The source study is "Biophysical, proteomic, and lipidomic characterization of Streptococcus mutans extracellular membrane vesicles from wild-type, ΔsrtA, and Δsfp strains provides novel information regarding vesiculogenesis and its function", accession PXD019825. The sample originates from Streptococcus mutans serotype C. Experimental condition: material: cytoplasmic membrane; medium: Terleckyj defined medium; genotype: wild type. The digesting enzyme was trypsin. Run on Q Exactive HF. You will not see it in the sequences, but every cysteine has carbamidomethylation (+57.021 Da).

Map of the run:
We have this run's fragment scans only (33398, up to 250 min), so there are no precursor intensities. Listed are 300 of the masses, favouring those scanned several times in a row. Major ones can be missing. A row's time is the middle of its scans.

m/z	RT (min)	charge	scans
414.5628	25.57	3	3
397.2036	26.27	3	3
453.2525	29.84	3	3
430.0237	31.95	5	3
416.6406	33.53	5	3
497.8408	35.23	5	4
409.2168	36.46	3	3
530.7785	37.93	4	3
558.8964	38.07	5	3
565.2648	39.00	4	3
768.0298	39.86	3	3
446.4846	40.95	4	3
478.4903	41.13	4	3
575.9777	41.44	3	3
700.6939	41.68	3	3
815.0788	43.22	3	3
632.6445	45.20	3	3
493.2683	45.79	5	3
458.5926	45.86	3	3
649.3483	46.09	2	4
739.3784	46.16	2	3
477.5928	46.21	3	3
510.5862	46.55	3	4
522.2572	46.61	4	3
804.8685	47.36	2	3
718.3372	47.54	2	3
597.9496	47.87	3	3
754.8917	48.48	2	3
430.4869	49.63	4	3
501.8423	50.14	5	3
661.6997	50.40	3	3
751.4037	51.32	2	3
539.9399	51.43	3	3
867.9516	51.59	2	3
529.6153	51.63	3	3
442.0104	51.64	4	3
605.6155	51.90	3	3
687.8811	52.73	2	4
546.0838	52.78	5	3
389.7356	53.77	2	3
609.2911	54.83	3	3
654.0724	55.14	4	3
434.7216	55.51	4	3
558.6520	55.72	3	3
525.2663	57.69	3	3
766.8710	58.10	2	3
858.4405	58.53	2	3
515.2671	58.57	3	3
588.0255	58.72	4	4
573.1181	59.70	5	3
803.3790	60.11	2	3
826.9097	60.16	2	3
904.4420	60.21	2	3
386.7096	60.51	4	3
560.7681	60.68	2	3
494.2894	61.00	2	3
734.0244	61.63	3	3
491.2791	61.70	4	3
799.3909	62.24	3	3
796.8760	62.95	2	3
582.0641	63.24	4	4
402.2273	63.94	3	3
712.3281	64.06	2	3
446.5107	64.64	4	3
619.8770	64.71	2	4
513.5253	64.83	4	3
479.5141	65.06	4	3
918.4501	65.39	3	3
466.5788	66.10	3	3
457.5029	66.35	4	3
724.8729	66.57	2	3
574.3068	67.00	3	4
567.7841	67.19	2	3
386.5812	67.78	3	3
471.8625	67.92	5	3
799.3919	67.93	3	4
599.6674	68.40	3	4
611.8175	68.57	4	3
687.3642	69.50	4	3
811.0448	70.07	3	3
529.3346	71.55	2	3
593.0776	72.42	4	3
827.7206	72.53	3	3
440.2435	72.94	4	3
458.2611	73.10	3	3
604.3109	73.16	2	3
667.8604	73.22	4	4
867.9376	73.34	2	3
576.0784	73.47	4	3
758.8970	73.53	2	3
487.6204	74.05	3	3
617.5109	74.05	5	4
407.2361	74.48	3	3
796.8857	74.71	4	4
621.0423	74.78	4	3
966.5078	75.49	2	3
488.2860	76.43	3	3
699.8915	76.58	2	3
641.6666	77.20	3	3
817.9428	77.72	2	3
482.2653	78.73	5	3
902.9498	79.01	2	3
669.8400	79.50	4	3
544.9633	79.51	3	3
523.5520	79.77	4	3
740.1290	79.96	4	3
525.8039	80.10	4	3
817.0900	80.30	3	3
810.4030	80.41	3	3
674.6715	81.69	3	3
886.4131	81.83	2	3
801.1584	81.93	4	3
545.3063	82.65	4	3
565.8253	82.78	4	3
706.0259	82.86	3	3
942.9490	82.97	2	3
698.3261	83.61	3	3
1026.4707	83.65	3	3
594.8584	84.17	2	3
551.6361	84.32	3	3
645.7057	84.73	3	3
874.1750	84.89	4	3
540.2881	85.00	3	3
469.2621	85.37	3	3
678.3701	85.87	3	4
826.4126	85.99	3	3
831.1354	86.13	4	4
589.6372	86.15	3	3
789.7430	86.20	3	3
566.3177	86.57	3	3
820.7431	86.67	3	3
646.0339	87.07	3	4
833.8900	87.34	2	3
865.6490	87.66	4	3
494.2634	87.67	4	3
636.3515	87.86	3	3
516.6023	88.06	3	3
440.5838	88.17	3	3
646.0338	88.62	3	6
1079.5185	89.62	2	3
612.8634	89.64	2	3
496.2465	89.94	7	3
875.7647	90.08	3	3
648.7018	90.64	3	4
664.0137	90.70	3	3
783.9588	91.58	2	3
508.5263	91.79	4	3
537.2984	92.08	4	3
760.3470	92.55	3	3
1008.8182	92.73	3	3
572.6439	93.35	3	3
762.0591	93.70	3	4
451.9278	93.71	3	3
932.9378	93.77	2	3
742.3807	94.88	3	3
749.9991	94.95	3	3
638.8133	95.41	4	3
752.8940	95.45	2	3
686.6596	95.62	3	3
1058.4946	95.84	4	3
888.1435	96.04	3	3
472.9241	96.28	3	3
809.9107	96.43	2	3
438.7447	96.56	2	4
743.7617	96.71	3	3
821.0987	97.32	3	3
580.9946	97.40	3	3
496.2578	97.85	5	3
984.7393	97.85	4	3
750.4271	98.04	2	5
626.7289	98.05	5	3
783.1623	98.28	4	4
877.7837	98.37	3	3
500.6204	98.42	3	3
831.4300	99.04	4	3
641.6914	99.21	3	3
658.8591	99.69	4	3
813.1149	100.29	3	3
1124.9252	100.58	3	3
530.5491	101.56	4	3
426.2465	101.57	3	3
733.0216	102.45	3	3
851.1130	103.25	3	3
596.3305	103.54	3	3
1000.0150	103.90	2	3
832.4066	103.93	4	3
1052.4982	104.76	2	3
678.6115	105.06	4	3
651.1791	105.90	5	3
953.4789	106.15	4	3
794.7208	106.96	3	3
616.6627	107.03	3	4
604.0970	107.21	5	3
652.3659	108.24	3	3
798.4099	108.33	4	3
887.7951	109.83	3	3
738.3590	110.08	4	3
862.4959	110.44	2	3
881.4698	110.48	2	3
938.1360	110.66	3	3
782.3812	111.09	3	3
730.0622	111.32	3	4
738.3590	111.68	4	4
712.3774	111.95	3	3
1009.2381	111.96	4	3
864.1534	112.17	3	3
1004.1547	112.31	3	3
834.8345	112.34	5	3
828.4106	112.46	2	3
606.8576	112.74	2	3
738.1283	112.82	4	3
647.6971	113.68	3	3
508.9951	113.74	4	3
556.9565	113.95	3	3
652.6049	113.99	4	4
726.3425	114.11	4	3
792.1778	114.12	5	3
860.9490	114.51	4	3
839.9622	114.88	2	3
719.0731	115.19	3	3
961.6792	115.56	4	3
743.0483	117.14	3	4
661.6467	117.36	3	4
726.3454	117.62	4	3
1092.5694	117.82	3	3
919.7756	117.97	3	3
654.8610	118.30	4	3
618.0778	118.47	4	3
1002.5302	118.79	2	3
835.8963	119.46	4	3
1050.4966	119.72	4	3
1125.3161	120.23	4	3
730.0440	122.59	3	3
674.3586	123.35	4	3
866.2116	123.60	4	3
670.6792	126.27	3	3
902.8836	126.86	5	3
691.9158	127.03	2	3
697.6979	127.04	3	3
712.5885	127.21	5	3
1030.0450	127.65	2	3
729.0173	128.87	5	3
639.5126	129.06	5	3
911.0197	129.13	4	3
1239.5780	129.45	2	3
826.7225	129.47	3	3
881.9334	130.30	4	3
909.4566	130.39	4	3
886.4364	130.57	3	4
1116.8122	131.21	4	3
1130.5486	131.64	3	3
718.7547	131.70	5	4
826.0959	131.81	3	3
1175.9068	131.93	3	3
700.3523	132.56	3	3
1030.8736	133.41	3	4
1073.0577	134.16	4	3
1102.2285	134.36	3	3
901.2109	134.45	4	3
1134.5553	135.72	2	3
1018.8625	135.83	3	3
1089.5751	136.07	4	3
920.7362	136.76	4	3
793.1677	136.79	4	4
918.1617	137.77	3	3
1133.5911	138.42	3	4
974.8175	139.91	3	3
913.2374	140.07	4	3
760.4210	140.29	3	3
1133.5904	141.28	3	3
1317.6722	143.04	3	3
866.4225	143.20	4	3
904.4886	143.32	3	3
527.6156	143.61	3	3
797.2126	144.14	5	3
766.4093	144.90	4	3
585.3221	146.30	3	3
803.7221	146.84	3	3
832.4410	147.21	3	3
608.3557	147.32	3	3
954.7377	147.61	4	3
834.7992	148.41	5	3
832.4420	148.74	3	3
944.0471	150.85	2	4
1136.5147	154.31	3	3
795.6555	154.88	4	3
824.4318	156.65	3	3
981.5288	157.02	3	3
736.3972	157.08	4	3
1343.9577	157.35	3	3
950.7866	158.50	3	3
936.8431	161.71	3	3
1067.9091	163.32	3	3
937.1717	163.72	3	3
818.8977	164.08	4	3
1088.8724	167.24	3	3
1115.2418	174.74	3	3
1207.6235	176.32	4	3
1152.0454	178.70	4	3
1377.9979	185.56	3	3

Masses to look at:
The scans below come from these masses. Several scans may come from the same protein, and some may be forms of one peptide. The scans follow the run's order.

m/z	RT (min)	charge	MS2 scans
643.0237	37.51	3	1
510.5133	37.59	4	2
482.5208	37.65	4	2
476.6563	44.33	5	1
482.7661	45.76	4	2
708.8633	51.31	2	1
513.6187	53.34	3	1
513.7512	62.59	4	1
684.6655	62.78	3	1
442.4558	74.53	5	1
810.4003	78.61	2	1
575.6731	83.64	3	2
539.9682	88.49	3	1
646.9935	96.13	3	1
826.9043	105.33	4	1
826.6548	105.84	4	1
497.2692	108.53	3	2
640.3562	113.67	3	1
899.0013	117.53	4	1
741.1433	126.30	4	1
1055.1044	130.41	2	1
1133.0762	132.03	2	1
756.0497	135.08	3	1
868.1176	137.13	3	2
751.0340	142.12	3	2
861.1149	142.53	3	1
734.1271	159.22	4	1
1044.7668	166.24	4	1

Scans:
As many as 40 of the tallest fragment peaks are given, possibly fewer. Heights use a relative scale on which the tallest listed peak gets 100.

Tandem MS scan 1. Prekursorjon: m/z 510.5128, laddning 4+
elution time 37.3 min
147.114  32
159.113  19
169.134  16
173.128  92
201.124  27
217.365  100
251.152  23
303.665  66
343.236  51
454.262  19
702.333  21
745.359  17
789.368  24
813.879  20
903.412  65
Ranked matches:
1. VSIIHTDEKINSDDEPVK, fairly high, 90%
From: Phosphate acyltransferase (plsX, Q8DWL9)
Marked peaks:
173.128	internal SI-CO
903.412	y8+
343.236	y3+
147.114	y1+
201.124	internal SI
789.368	y7+
251.152	internal IH
702.333	y6+
159.113	a2+
745.359	y13++

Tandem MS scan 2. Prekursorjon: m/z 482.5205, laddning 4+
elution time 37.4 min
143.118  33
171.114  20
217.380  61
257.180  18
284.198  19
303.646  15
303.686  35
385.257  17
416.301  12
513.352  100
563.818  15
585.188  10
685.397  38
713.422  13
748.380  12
Ranked matches:
1. IGLLNNGTETTKGDPLRK, fairly high, 90%
From: Phosphate acyltransferase (plsX, Q8DWL9)
Marked peaks:
513.352	y4+
685.397	y6+
143.118	a2+
171.114	b2+
284.198	b3+
257.180	y4++
563.818	y10-H2O++
416.301	y3+

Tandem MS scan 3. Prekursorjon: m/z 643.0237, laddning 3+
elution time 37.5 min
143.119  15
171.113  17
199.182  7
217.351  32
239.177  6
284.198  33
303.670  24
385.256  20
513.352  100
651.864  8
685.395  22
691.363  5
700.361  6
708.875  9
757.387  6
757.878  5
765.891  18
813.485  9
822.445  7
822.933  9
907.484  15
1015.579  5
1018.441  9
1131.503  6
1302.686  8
Same neutral mass as scan 2, in a different charge state and at about the same time. Shared peaks include that scan's b2+, b3+, y4+ and y6+.
Ranked matches:
1. IGLLNNGTETTKGDPLRK, high, 99%
From: Phosphate acyltransferase (plsX, Q8DWL9)
Marked peaks:
513.352	y4+
284.198	b3+
685.395	y6+
765.891	y14++
171.113	b2+
907.484	y17++
143.119	a2+
708.875	y13++
813.485	y7+
651.864	y12++
1302.686	y12+
822.445	y15++
757.387	y14-NH3++
700.361	y13-NH3++
1015.579	y9+

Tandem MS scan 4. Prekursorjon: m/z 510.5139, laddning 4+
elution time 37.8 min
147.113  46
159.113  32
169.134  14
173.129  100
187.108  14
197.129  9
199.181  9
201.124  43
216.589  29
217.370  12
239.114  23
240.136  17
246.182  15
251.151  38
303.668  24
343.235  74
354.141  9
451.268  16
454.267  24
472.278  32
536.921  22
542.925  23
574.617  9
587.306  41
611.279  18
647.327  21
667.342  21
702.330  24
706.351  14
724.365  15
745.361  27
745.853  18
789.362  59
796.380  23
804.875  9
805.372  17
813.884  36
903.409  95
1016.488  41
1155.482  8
The same precursor as scan 1. The peaks in common include scan 1's y1+, y3+, y6+, y7+, y8+ and y13++.
Ranked matches:
1. VSIIHTDEKINSDDEPVK, high, 99%
From: Phosphate acyltransferase (plsX, Q8DWL9)
Marked peaks:
173.129	internal SI-CO
903.409	y8+
343.235	y3+
789.362	y7+
147.113	y1+
201.124	internal SI
587.306	y5+
1016.488	y9+
251.151	internal IH
813.884	y14++
472.278	y4+
159.113	a2+
745.361	y13++
702.330	y6+
454.267	y4-H2O+
542.925	y14+++
239.114	internal HT
647.327	y17+++
805.372	y14-NH3++
451.268	internal SIIH
246.182	y2+
187.108	b2+
169.134	internal PV-CO
354.141	internal HTD
197.129	internal PV
804.875	y14-H2O++

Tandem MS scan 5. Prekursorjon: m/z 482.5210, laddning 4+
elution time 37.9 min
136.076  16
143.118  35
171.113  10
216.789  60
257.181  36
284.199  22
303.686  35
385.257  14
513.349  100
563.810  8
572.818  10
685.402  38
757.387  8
Same precursor as scan 2. Shared peaks include scan 2's b2+, b3+, y4+, y4++ and y6+.
Ranked matches:
1. IGLLNNGTETTKGDPLRK, fairly high, 90%
From: Phosphate acyltransferase (plsX, Q8DWL9)
Marked peaks:
513.349	y4+
685.402	y6+
257.181	y4++
143.118	a2+
284.199	b3+
572.818	y10++
171.113	b2+
757.387	y14-NH3++
563.810	y10-H2O++

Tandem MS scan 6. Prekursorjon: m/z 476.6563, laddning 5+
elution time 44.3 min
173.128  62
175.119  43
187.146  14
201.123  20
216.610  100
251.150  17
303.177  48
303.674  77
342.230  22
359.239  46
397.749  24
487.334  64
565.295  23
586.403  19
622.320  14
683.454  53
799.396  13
Relative to scan 4, the neutral mass is about 340.22 Da heavier. Shifted by that mass: scan 4's y1+ to 487.334 (y4+ here), y2+ to 586.403 (y5+ here), y3+ to 683.454 (y6+ here).
Ranked matches:
1. VSIIHTDEKINSDDEPVKAIR, fairly high, 90%
From: Phosphate acyltransferase (plsX, Q8DWL9)
Marked peaks:
487.334	y4+
173.128	internal SI-CO
683.454	y6+
359.239	y3+
175.119	y1+
397.749	y7-H2O++
565.295	y10++
342.230	y6++
201.123	internal SI
586.403	y5+
251.150	internal IH
622.320	y11++

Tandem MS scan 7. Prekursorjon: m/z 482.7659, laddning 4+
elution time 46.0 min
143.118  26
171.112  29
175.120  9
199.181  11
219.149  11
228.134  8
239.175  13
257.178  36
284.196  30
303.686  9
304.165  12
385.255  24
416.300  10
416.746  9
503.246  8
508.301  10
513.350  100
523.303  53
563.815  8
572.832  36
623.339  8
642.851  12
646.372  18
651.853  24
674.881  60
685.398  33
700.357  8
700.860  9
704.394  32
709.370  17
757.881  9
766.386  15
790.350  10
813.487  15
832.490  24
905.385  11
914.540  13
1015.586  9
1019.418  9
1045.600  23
Compared with scan 5, the neutral mass is about 0.98 Da heavier. Recurring here: that scan's b2+, b3+, y4+, y4++ and y6+.
Ranked matches:
1. IGLLNN(deam)GTETTKGDPLRK, high, 98%
From: Phosphate acyltransferase (plsX, Q8DWL9)
Marked peaks:
513.350	y4+
257.178	y4++
685.398	y6+
284.196	b3+
171.112	b2+
143.118	a2+
651.853	y12++
709.370	y13++
813.487	y7+
766.386	y14++
914.540	y8+
642.851	y12-H2O++
508.301	y9++
416.300	y3+
1015.586	y9+
757.881	y14-NH3++
700.860	y13-NH3++
563.815	y10-H2O++
228.134	internal LN
700.357	y13-H2O++
623.339	y11++

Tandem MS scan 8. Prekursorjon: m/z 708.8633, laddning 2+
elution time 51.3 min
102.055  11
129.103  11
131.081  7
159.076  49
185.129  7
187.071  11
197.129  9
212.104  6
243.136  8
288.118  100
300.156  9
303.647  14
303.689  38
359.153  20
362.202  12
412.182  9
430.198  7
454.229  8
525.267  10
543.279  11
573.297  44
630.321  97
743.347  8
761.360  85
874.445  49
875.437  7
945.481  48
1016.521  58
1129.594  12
Ranked matches:
1. TGEIAAIMGPNGTGK, high, 99%
From: Fe-S cluster assembly ATPase SufC (sufC, A0AAX1K0V3)
Marked peaks:
288.118	b3+
630.321	y7+
761.360	y8+
1016.521	y11+
159.076	b2+
874.445	y9+
945.481	y10+
573.297	y6+
1129.594	y12+
362.202	y4+
543.279	b6+
187.071	internal GE
102.055	immonium E
129.103	y1-H2O+
525.267	b6-H2O+
300.156	internal GEI
743.347	y8-H2O+
243.136	internal EI
454.229	b5-H2O+
185.129	internal IA
131.081	a2+
212.104	internal PN

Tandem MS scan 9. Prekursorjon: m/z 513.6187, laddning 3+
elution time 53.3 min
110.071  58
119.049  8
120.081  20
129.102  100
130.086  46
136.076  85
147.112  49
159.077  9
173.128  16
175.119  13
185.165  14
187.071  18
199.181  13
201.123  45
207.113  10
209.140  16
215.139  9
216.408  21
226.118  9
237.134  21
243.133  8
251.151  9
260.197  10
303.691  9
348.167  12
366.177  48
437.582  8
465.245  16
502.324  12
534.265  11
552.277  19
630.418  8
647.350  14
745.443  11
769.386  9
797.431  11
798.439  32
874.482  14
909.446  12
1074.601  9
Ranked matches:
1. DLHVSIEDKEILK, high, 99%
From: Fe-S cluster assembly ATPase SufC (sufC, A0AAX1K0V3)
Marked peaks:
129.102	y1-H2O+
110.071	immonium H
147.112	y1+
366.177	b3+
130.086	y1-NH3+
201.123	a2+
237.134	internal HV
552.277	b5+
465.245	b4+
209.140	internal HV-CO
874.482	y7+
647.350	b6-H2O+
348.167	b3-H2O+
502.324	y4+
745.443	y6+
534.265	b5-H2O+
260.197	y2+
251.151	internal LH
1074.601	y9+
215.139	internal IE-CO
630.418	y5+
243.133	internal IE
437.582	y11+++

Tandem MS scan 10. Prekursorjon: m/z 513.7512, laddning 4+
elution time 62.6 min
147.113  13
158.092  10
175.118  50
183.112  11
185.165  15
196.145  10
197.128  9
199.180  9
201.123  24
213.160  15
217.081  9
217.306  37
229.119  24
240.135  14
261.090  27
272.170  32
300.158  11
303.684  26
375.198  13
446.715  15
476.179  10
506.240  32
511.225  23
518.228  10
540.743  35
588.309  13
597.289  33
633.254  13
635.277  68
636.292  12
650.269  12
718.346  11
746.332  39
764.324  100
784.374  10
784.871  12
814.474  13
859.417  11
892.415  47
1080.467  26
Ranked matches:
1. LDEKMELLGMKEEMAER, high, 99%
From: Fe-S cluster assembly ATPase SufC (sufC, A0AAX1K0V3)
Marked peaks:
764.324	y6+
635.277	y5+
175.118	y1+
892.415	y7+
746.332	b6+
540.743	y9++
597.289	y10++
506.240	y4+
261.090	internal ME
1080.467	y9+
201.123	a2+
229.119	b2+
446.715	y7++
375.198	y3+
718.346	y12++
859.417	b7+
518.228	internal EKME
158.092	y1-NH3+

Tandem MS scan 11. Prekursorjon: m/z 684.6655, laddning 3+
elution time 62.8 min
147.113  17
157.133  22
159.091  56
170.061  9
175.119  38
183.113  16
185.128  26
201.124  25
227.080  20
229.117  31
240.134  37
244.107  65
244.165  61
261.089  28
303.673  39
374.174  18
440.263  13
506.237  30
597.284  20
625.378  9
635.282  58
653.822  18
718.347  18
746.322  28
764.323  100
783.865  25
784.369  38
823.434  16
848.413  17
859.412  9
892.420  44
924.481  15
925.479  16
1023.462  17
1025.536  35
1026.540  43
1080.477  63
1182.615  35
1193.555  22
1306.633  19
Same neutral mass as scan 10, in a different charge state and at about the same time. Recurring here: that scan's y1+, y4+, y5+, y6+, y7+, y9+, y10++ and y12++.
Ranked matches:
1. LDEKMELLGMKEEMAER, high, 99%
From: Fe-S cluster assembly ATPase SufC (sufC, A0AAX1K0V3)
Marked peaks:
764.323	y6+
1080.477	y9+
635.282	y5+
892.420	y7+
784.369	y13++ isotope
175.119	y1+
229.117	b2+
506.237	y4+
261.089	internal ME
746.322	y6-H2O+
201.124	a2+
783.865	y13++
1193.555	y10+
597.284	y10++
1306.633	y11+
718.347	y12++
653.822	y11++
374.174	internal MEL
1023.462	y8+
859.412	b7+

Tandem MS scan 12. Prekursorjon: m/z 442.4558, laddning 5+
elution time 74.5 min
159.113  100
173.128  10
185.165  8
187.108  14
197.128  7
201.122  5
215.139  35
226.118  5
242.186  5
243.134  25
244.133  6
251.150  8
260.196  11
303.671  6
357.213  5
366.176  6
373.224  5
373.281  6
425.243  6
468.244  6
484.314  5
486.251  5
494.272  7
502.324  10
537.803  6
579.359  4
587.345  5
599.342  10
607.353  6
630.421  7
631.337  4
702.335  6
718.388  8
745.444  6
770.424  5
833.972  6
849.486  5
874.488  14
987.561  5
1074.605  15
Against scan 9, the neutral mass is about 669.41 Da heavier. The peaks in common include scan 9's y2+, y4+, y5+, y6+, y7+ and y9+.
Ranked matches:
1. SVLEIKDLHVSIEDKEILK, high, 99%
From: Fe-S cluster assembly ATPase SufC (sufC, A0AAX1K0V3)
Marked peaks:
159.113	a2+
215.139	internal LE-CO
243.134	internal LE
1074.605	y9+
874.488	y7+
187.108	b2+
260.196	y2+
173.128	internal SI-CO
502.324	y4+
251.150	internal LH
494.272	internal KDLH
630.421	y5+
366.176	internal DLH
745.444	y6+
833.972	y14++
373.281	y3+
537.803	y9++
242.186	y2-H2O+
373.224	y6++
484.314	y4-H2O+
357.213	internal IKD
201.122	internal SI
587.345	y10++
987.561	y8+

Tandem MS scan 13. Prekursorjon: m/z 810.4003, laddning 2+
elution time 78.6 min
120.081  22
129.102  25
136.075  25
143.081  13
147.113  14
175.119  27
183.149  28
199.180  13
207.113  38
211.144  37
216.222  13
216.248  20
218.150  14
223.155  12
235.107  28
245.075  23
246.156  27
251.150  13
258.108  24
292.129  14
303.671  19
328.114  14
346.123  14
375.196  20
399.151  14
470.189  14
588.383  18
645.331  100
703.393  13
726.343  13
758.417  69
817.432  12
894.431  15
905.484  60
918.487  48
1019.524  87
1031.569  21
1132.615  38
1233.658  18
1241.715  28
Ranked matches:
1. AADETLNFIGNVEAR, high, 99%
From: Phosphate acyltransferase (plsX, Q8DWL9)
Marked peaks:
645.331	y6+
1019.524	y9+
758.417	y7+
905.484	y8+
1132.615	y10+
246.156	y2+
175.119	y1+
258.108	b3+
245.075	internal DE
120.081	immonium F
375.196	y3+
1233.658	y11+
328.114	internal DET-H2O
470.189	b5-H2O+
346.123	internal DET
143.081	b2+

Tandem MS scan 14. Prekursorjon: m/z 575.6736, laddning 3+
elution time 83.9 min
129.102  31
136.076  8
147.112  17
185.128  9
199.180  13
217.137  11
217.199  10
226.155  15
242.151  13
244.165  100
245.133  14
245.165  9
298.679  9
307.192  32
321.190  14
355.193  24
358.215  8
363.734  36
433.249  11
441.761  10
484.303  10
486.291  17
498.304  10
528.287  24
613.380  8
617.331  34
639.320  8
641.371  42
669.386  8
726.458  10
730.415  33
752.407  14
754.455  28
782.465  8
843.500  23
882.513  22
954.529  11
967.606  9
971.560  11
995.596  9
Ranked matches:
1. KRNEILQLLMLEPK, high, 99%
From: Fe-S cluster assembly ATPase SufC (sufC, A0AAX1K0V3)
Marked peaks:
244.165	y2+
641.371	b5+
617.331	y5+
730.415	y6+
129.102	y1-H2O+
754.455	b6+
355.193	y3-H2O+
528.287	b4+
843.500	y7+
882.513	b7+
486.291	y4+
147.112	y1+
226.155	y2-H2O+
245.133	internal LM
321.190	b5++
242.151	internal LQ
433.249	b7-NH3++
217.137	internal LM-CO
971.560	y8+
954.529	y8-NH3+
441.761	b7++
726.458	a6+
498.304	b8++
245.165	y2+ isotope
995.596	b8+
967.606	a8+
613.380	a5+
358.215	internal LLM

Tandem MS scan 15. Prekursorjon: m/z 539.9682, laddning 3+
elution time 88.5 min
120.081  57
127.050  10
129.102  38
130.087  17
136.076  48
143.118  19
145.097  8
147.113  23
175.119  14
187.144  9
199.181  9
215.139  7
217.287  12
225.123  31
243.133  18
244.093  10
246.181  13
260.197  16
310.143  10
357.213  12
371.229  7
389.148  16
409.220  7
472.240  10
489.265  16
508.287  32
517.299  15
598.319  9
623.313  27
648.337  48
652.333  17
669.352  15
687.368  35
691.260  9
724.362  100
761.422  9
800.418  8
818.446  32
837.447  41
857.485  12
Ranked matches:
1. KSIEGTALGIMEQLK, high, 99%
From: Phosphate acyltransferase (plsX, Q8DWL9)
Marked peaks:
648.337	y5+
129.102	y1-H2O+
687.368	b7+
818.446	y7+
147.113	y1+
130.087	y1-NH3+
389.148	internal MEQ
260.197	y2+
669.352	b7-H2O+
517.299	y4+
761.422	y6+
598.319	b6-H2O+
371.229	y3-NH3+

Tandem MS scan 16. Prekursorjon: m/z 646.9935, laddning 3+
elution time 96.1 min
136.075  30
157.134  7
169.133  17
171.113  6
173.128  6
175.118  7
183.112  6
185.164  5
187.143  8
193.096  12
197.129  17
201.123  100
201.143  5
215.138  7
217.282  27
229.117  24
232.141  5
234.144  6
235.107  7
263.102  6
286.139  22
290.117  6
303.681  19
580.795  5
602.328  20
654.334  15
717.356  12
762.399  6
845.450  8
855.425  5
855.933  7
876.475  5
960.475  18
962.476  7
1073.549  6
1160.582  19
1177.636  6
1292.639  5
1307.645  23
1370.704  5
Ranked matches:
1. DLGMTIFSLDKDQEIGR isolated at M+1, high, 99%
From: Cupin type-2 domain-containing protein (SMU_1300c, Q8DTN3)
Marked peaks:
201.123	a2+
229.117	b2+
1307.645	y11+
286.139	b3+
602.328	y5+
1160.582	y10+
960.475	y8+
197.129	internal TI-H2O
654.334	y11++
717.356	y6+
187.143	internal TI-CO
845.450	y7+
855.933	y15++ isotope
235.107	internal FS
175.118	y1+
215.138	internal TI
171.113	internal LG
1073.549	y9+
290.117	internal GMT
232.141	y2+
580.795	y10++
855.425	y15++

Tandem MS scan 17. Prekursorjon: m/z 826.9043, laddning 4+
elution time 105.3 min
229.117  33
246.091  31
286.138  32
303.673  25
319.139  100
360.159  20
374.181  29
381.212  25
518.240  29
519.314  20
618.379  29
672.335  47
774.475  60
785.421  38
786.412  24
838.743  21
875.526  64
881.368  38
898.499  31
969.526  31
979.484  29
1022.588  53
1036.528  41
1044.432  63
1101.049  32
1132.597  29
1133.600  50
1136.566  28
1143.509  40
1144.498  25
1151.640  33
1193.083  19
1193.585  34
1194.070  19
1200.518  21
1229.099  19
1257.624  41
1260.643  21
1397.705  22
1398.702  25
Ranked matches:
1. GFNMLDLGANAENTAHHLHQ(deam)YAILGSFYAK, low, 50%
2. GFNMLDLGANAEN(deam)TAHHLHQYAILGSFYAK, very low, 35%
Positional isomers that this scan does not fully resolve.
From: Phosphate acyltransferase (plsX, Q8DWL9)
Marked peaks for the first candidate:
319.139	b3+
672.335	y6+
1257.624	y23++
1036.528	y18++
785.421	y7+
1193.585	y21++
229.117	internal LD
286.138	internal DLG
1101.049	y19++
898.499	y8+
969.526	y9+
246.091	internal NM
1132.597	y10+
979.484	y17++
1136.566	y20++
1398.702	y12+
381.212	y3+
838.743	y23+++
360.159	internal MLD
1229.099	y22++

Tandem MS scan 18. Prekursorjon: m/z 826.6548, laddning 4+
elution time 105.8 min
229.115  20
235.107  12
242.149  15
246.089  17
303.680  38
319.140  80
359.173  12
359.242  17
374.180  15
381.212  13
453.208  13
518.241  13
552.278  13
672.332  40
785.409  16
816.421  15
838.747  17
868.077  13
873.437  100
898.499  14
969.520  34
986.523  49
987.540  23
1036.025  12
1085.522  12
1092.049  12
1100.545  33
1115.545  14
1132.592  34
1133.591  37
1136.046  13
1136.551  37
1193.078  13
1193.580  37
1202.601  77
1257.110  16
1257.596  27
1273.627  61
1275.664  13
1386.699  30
Ranked matches:
1. GFNMLDLGANAENTAHHLHQYAILGSFYAK, fairly high, 90%
From: Phosphate acyltransferase (plsX, Q8DWL9)
Marked peaks:
319.140	b3+
672.332	y6+
1133.591	y10+ isotope
1132.592	y10+
1100.545	y19++
785.409	y7+
1257.110	y23++
242.149	internal LGA
898.499	y8+
381.212	y3+
1193.078	y21++
359.173	internal NML
1036.025	y18++

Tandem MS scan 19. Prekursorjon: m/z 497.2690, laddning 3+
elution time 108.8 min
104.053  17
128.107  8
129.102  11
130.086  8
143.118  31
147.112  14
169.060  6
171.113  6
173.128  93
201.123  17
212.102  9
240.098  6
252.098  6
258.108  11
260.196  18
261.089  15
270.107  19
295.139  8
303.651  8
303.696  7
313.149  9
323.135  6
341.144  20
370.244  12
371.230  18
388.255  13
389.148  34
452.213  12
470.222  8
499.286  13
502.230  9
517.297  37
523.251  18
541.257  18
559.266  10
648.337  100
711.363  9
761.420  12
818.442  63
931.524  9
Compared with scan 15, this peptide measures about 128.10 Da lighter. The peaks in common include that scan's y1+, y2+, y4+, y5+, y6+ and y7+. Shifted by that mass: that scan's b7+ to 559.266 (b6+ here).
Ranked matches:
1. SIEGTALGIMEQLK, high, 99%
From: Phosphate acyltransferase (plsX, Q8DWL9)
Marked peaks:
648.337	y5+
173.128	a2+
818.442	y7+
517.297	y4+
389.148	internal MEQ
143.118	internal LG-CO
541.257	b6-H2O+
260.196	y2+
371.230	y3-NH3+
201.123	b2+
104.053	immonium M
261.089	internal ME
147.112	y1+
499.286	y4-H2O+
388.255	y3+
761.420	y6+
370.244	y3-H2O+
129.102	y1-H2O+
258.108	internal EQ
559.266	b6+
931.524	y8+
711.363	b8-H2O+
502.230	internal IMEQ
470.222	b5-H2O+
130.086	y1-NH3+
171.113	internal LG
240.098	internal EQ-H2O

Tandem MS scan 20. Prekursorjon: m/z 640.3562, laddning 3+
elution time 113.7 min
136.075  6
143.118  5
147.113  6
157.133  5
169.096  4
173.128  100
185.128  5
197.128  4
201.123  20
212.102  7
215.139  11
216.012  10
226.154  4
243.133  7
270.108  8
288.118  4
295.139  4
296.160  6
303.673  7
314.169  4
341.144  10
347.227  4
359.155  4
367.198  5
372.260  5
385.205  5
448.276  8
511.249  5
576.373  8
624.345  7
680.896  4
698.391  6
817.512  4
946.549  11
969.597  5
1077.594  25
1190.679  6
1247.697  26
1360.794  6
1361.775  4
Relative to scan 19, this peptide measures about 429.26 Da heavier. Shared peaks include scan 19's b2+ and y1+. Shifted by that mass: that scan's y3+ to 817.512 (y7+ here), y4+ to 946.549 (y8+ here), y5+ to 1077.594 (y9+ here), y6+ to 1190.679 (y10+ here), y7+ to 1247.697 (y11+ here).
Ranked matches:
1. SIEGTALGIMEQLKTSIK, high, 99%
From: Phosphate acyltransferase (plsX, Q8DWL9)
Marked peaks:
173.128	a2+
1247.697	y11+
1077.594	y9+
201.123	b2+
946.549	y8+
215.139	internal IE-CO
576.373	y5+
448.276	y4+
270.108	internal EGT-H2O
243.133	internal IE
1360.794	y12+
1190.679	y10+
147.113	y1+
185.128	internal AL
157.133	internal AL-CO
817.512	y7+
680.896	y12++
359.155	internal EGTA
347.227	y3+
288.118	internal EGT

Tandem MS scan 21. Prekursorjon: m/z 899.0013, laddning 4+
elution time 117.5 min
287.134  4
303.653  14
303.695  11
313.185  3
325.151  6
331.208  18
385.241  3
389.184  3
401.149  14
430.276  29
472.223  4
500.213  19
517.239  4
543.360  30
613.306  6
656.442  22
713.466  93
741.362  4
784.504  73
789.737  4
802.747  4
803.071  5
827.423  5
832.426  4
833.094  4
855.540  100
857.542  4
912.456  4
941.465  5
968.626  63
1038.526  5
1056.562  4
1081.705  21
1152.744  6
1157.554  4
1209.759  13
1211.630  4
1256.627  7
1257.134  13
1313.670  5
Ranked matches:
1. QASMVLGAQAVKDGKADAVLSAGNTGALLAAGLLVVGR, fairly high, 90%
From: Phosphate acyltransferase (plsX, Q8DWL9)
Marked peaks:
855.540	y9+
713.466	y7+
784.504	y8+
968.626	y10+
543.360	y5+
430.276	y4+
656.442	y6+
1081.705	y11+
500.213	b5-NH3+
331.208	y3+
401.149	b4-NH3+
1209.759	y13+
1257.134	b27++ isotope
1256.627	b27++
613.306	b6-NH3+
1152.744	y12+
1038.526	b11-H2O+
827.423	b17-NH3++
517.239	b5+
912.456	b19-NH3++
1056.562	b11+
741.362	b8-NH3+
287.134	b3+
389.184	internal ASMV
313.185	internal LAAG

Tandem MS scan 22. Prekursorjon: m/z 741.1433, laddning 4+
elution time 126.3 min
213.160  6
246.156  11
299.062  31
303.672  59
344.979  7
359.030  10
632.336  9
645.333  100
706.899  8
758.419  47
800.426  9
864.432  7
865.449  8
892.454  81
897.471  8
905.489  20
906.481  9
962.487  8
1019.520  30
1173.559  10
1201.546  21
Ranked matches:
1. GDPLRKETFALLAADETLNFIGNVEAR isolated at M+1, fairly high, 90%
From: Phosphate acyltransferase (plsX, Q8DWL9)
Marked peaks:
645.333	y6+
758.419	y7+
1019.520	y9+
905.489	y8+
246.156	y2+
706.899	b13++
897.471	b8+

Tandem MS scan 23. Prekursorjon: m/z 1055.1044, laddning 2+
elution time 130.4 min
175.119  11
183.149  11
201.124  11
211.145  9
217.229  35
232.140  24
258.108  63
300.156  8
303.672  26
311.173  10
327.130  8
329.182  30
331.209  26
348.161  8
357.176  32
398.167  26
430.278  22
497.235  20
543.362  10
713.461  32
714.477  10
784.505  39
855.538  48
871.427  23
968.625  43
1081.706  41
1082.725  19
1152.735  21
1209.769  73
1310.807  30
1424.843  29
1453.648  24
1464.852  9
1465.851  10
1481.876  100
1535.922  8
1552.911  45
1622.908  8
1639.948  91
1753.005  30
Relative to scan 21, this peptide measures about 1483.78 Da lighter. Shared peaks include that scan's y5+, y7+, y8+, y9+, y10+, y11+, y12+ and y13+.
Ranked matches:
1. ADAVLSAGNTGALLAAGLLVVGR, high, 99%
From: Phosphate acyltransferase (plsX, Q8DWL9)
Marked peaks:
1481.876	y16+
1639.948	y18+
1209.769	y13+
258.108	b3+
855.538	y9+
1552.911	y17+
968.625	y10+
1081.706	y11+
784.505	y8+
357.176	b4+
713.461	y7+
1310.807	y14+
1753.005	y19+
329.182	a4+
1424.843	y15+
331.209	y3+
232.140	y2+
430.278	y4+
1152.735	y12+
201.124	internal LS
175.119	y1+
543.362	y5+
1465.851	y16-NH3+ isotope
1464.852	y16-NH3+
1622.908	y18-NH3+

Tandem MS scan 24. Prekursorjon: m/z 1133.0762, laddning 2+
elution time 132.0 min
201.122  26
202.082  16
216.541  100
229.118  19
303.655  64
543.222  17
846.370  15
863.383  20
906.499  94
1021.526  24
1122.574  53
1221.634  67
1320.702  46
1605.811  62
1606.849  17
Ranked matches:
1. DLMNSVADVVVTDGFTGNAVLK, fairly high, 90%
From: Phosphate acyltransferase (plsX, Q8DWL9)
Marked peaks:
906.499	y9+
1221.634	y12+
1605.811	y16+
1122.574	y11+
1320.702	y13+
201.122	a2+
1021.526	y10+
229.118	b2+
543.222	b5-H2O+
202.082	internal NS
846.370	b8+

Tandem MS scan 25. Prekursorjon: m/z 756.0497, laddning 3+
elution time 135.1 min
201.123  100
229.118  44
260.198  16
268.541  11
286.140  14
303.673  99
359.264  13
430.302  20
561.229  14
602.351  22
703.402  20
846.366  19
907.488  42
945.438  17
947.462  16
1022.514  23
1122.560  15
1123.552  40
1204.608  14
Relative to scan 24, this peptide measures about 0.99 Da heavier. The peaks in common include that scan's b2+ and b8+. Moved by the same mass: scan 24's y9+ to 907.488, y10+ to 1022.514, y11+ to 1123.552.
Ranked matches:
1. DLMNSVADVVVTDGFTGN(deam)AVLK, high, 98%
From: Phosphate acyltransferase (plsX, Q8DWL9)
Marked peaks:
201.123	a2+
229.118	b2+
907.488	y9+
1123.552	y11+
1022.514	y10+
602.351	y6+
430.302	y4+
703.402	y7+
846.366	b8+
945.438	b9+
260.198	y2+
286.140	internal VAD
1204.608	y12-H2O+
561.229	b5+
359.264	y3+

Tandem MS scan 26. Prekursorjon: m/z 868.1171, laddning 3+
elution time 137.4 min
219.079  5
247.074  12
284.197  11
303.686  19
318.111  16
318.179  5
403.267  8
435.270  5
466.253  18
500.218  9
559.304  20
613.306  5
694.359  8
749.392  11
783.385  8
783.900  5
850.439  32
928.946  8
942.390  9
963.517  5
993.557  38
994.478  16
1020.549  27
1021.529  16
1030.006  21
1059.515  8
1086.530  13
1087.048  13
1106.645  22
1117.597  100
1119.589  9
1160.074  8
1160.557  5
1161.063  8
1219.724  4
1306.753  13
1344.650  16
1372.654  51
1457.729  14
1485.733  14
Ranked matches:
1. LGLFLAMQYPSEIPGITNAEFIR with a sodium ion in place of a proton (+21.982 Da); the site is not settled, fairly high, 90%
From: Fe-S cluster assembly ATPase SufC (sufC, A0AAX1K0V3)
Marked peaks:
1117.597	y10+
1372.654	b12+
850.439	y7+
1020.549	y9+
1030.006	y18++
559.304	y10++
1344.650	a12+
994.478	y17++
1485.733	b13+
1086.530	y19++
749.392	y6+
284.197	b3+
1160.074	y20++
928.946	y16++
435.270	y3+
963.517	y8+
318.179	y5++

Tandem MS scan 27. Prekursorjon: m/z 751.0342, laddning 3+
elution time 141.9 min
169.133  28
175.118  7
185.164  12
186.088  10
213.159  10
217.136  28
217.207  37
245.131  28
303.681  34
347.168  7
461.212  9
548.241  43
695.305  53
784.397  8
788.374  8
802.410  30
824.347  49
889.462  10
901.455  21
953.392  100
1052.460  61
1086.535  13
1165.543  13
Ranked matches:
1. IMLETDVVGQLVEEFSNRGD, high, 99%
From: Phosphate acyltransferase (plsX, Q8DWL9)
Marked peaks:
953.392	y8+
1052.460	y9+
695.305	y6+
824.347	y7+
548.241	y5+
802.410	b7+
245.131	b2+
217.136	a2+
901.455	b8+
1086.535	b10+
1165.543	y10+
185.164	internal LV-CO
186.088	internal GQ
213.159	internal LV
461.212	y4+
784.397	b7-H2O+
347.168	y3+

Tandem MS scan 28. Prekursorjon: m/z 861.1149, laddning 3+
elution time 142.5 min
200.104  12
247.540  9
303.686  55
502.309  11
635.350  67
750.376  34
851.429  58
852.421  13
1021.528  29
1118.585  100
Ranked matches:
1. LGLFLAMQYPSEIPGITN(deam)AEFIR, low, 60%
From: Fe-S cluster assembly ATPase SufC (sufC, A0AAX1K0V3), if the peptide is right
Marked peaks:
1118.585	y10+
635.350	y5+
851.429	y7+
750.376	y6+
1021.528	y9+

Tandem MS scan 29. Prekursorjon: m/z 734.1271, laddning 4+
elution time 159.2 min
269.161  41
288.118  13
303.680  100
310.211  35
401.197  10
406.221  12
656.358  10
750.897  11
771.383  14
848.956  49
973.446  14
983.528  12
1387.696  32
Ranked matches:
1. TGELMQFTTEVPVIFQEVLDHLHHL, fairly high, 90%
From: Pseudouridine synthase (IGS65_003860, A0AAX1K4J8)
Marked peaks:
848.956	y14++
269.161	y2+
310.211	internal PVI
1387.696	y11+
771.383	y6+
288.118	b3+
983.528	y8+
406.221	y3+
750.897	y12++
656.358	y5+
401.197	b4+

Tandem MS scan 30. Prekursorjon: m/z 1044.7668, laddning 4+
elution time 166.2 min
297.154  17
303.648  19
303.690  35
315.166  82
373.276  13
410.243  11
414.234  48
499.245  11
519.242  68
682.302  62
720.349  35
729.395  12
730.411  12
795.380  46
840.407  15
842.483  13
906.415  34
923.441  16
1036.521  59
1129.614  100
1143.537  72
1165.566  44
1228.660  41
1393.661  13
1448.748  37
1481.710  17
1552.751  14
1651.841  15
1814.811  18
Ranked matches:
1. KIAVDAMGGDNAPQAIVEGVNQALADFSDIEIQLYGDEAK, fairly high, 90%
From: Phosphate acyltransferase (plsX, Q8DWL9)
Marked peaks:
1143.537	b12+
519.242	y5+
682.302	y6+
1036.521	y9+
795.380	y7+
1165.566	y10+
720.349	b15++
906.415	y8-NH3+
297.154	internal APQ
923.441	y8+
1651.841	b17+
1552.751	b16+
1393.661	y12+
729.395	b7+

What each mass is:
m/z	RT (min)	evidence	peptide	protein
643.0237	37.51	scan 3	IGLLNNGTETTKGDPLRK	plsX
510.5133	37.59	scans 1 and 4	VSIIHTDEKINSDDEPVK	plsX
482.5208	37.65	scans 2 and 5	IGLLNNGTETTKGDPLRK	plsX
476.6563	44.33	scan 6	VSIIHTDEKINSDDEPVKAIR	plsX
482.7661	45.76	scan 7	IGLLNN(deam)GTETTKGDPLRK	plsX
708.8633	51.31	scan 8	TGEIAAIMGPNGTGK	sufC
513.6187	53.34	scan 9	DLHVSIEDKEILK	sufC
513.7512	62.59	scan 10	LDEKMELLGMKEEMAER	sufC
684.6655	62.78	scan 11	LDEKMELLGMKEEMAER	sufC
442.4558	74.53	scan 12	SVLEIKDLHVSIEDKEILK	sufC
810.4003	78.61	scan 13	AADETLNFIGNVEAR	plsX
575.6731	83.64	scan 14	KRNEILQLLMLEPK	sufC
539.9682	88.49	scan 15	KSIEGTALGIMEQLK	plsX
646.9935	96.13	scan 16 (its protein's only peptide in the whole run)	DLGMTIFSLDKDQEIGR isolated at M+1	Cupin type-2 domain-containing protein (Q8DTN3) (rests on one peptide)
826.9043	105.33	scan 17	GFNMLDLGANAENTAHHLHQ(deam)YAILGSFYAK (site uncertain)	plsX
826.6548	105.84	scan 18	GFNMLDLGANAENTAHHLHQYAILGSFYAK	plsX
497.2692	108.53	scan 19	SIEGTALGIMEQLK	plsX
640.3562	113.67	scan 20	SIEGTALGIMEQLKTSIK	plsX
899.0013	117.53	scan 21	QASMVLGAQAVKDGKADAVLSAGNTGALLAAGLLVVGR	plsX
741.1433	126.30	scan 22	GDPLRKETFALLAADETLNFIGNVEAR isolated at M+1	plsX
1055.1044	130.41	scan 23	ADAVLSAGNTGALLAAGLLVVGR	plsX
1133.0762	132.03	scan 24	DLMNSVADVVVTDGFTGNAVLK	plsX
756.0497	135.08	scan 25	DLMNSVADVVVTDGFTGN(deam)AVLK	plsX
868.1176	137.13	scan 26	LGLFLAMQYPSEIPGITNAEFIR + a sodium ion in place of a proton (+21.982 Da) (site open)	sufC
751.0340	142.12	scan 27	IMLETDVVGQLVEEFSNRGD	plsX
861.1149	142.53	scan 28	LGLFLAMQYPSEIPGITN(deam)AEFIR (uncertain)	sufC, if the peptide is right
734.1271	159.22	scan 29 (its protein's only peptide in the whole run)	TGELMQFTTEVPVIFQEVLDHLHHL	Pseudouridine synthase (A0AAX1K4J8) (rests on one peptide)
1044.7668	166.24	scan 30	KIAVDAMGGDNAPQAIVEGVNQALADFSDIEIQLYGDEAK	plsX

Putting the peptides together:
- Scans 1, 2, 3, 4, 5, 6, 7, 13, 15, 17, 18, 19, 20, 21, 22, 23, 24, 25, 27 and 30: 14 peptides of Phosphate acyltransferase (plsX, Q8DWL9). These scans cover residues 3-42, 53-73, 77-114, 134-163, 173-251 and 313-332 of its 332 residues.
- Scans 8, 9, 10, 11, 12, 14 and 26: 6 peptides of Fe-S cluster assembly ATPase SufC (sufC, A0AAX1K0V3). These scans cover residues 2-20, 28-42, 80-102, 124-140 and 152-165 of its 256 residues. Scan 28 may belong here too.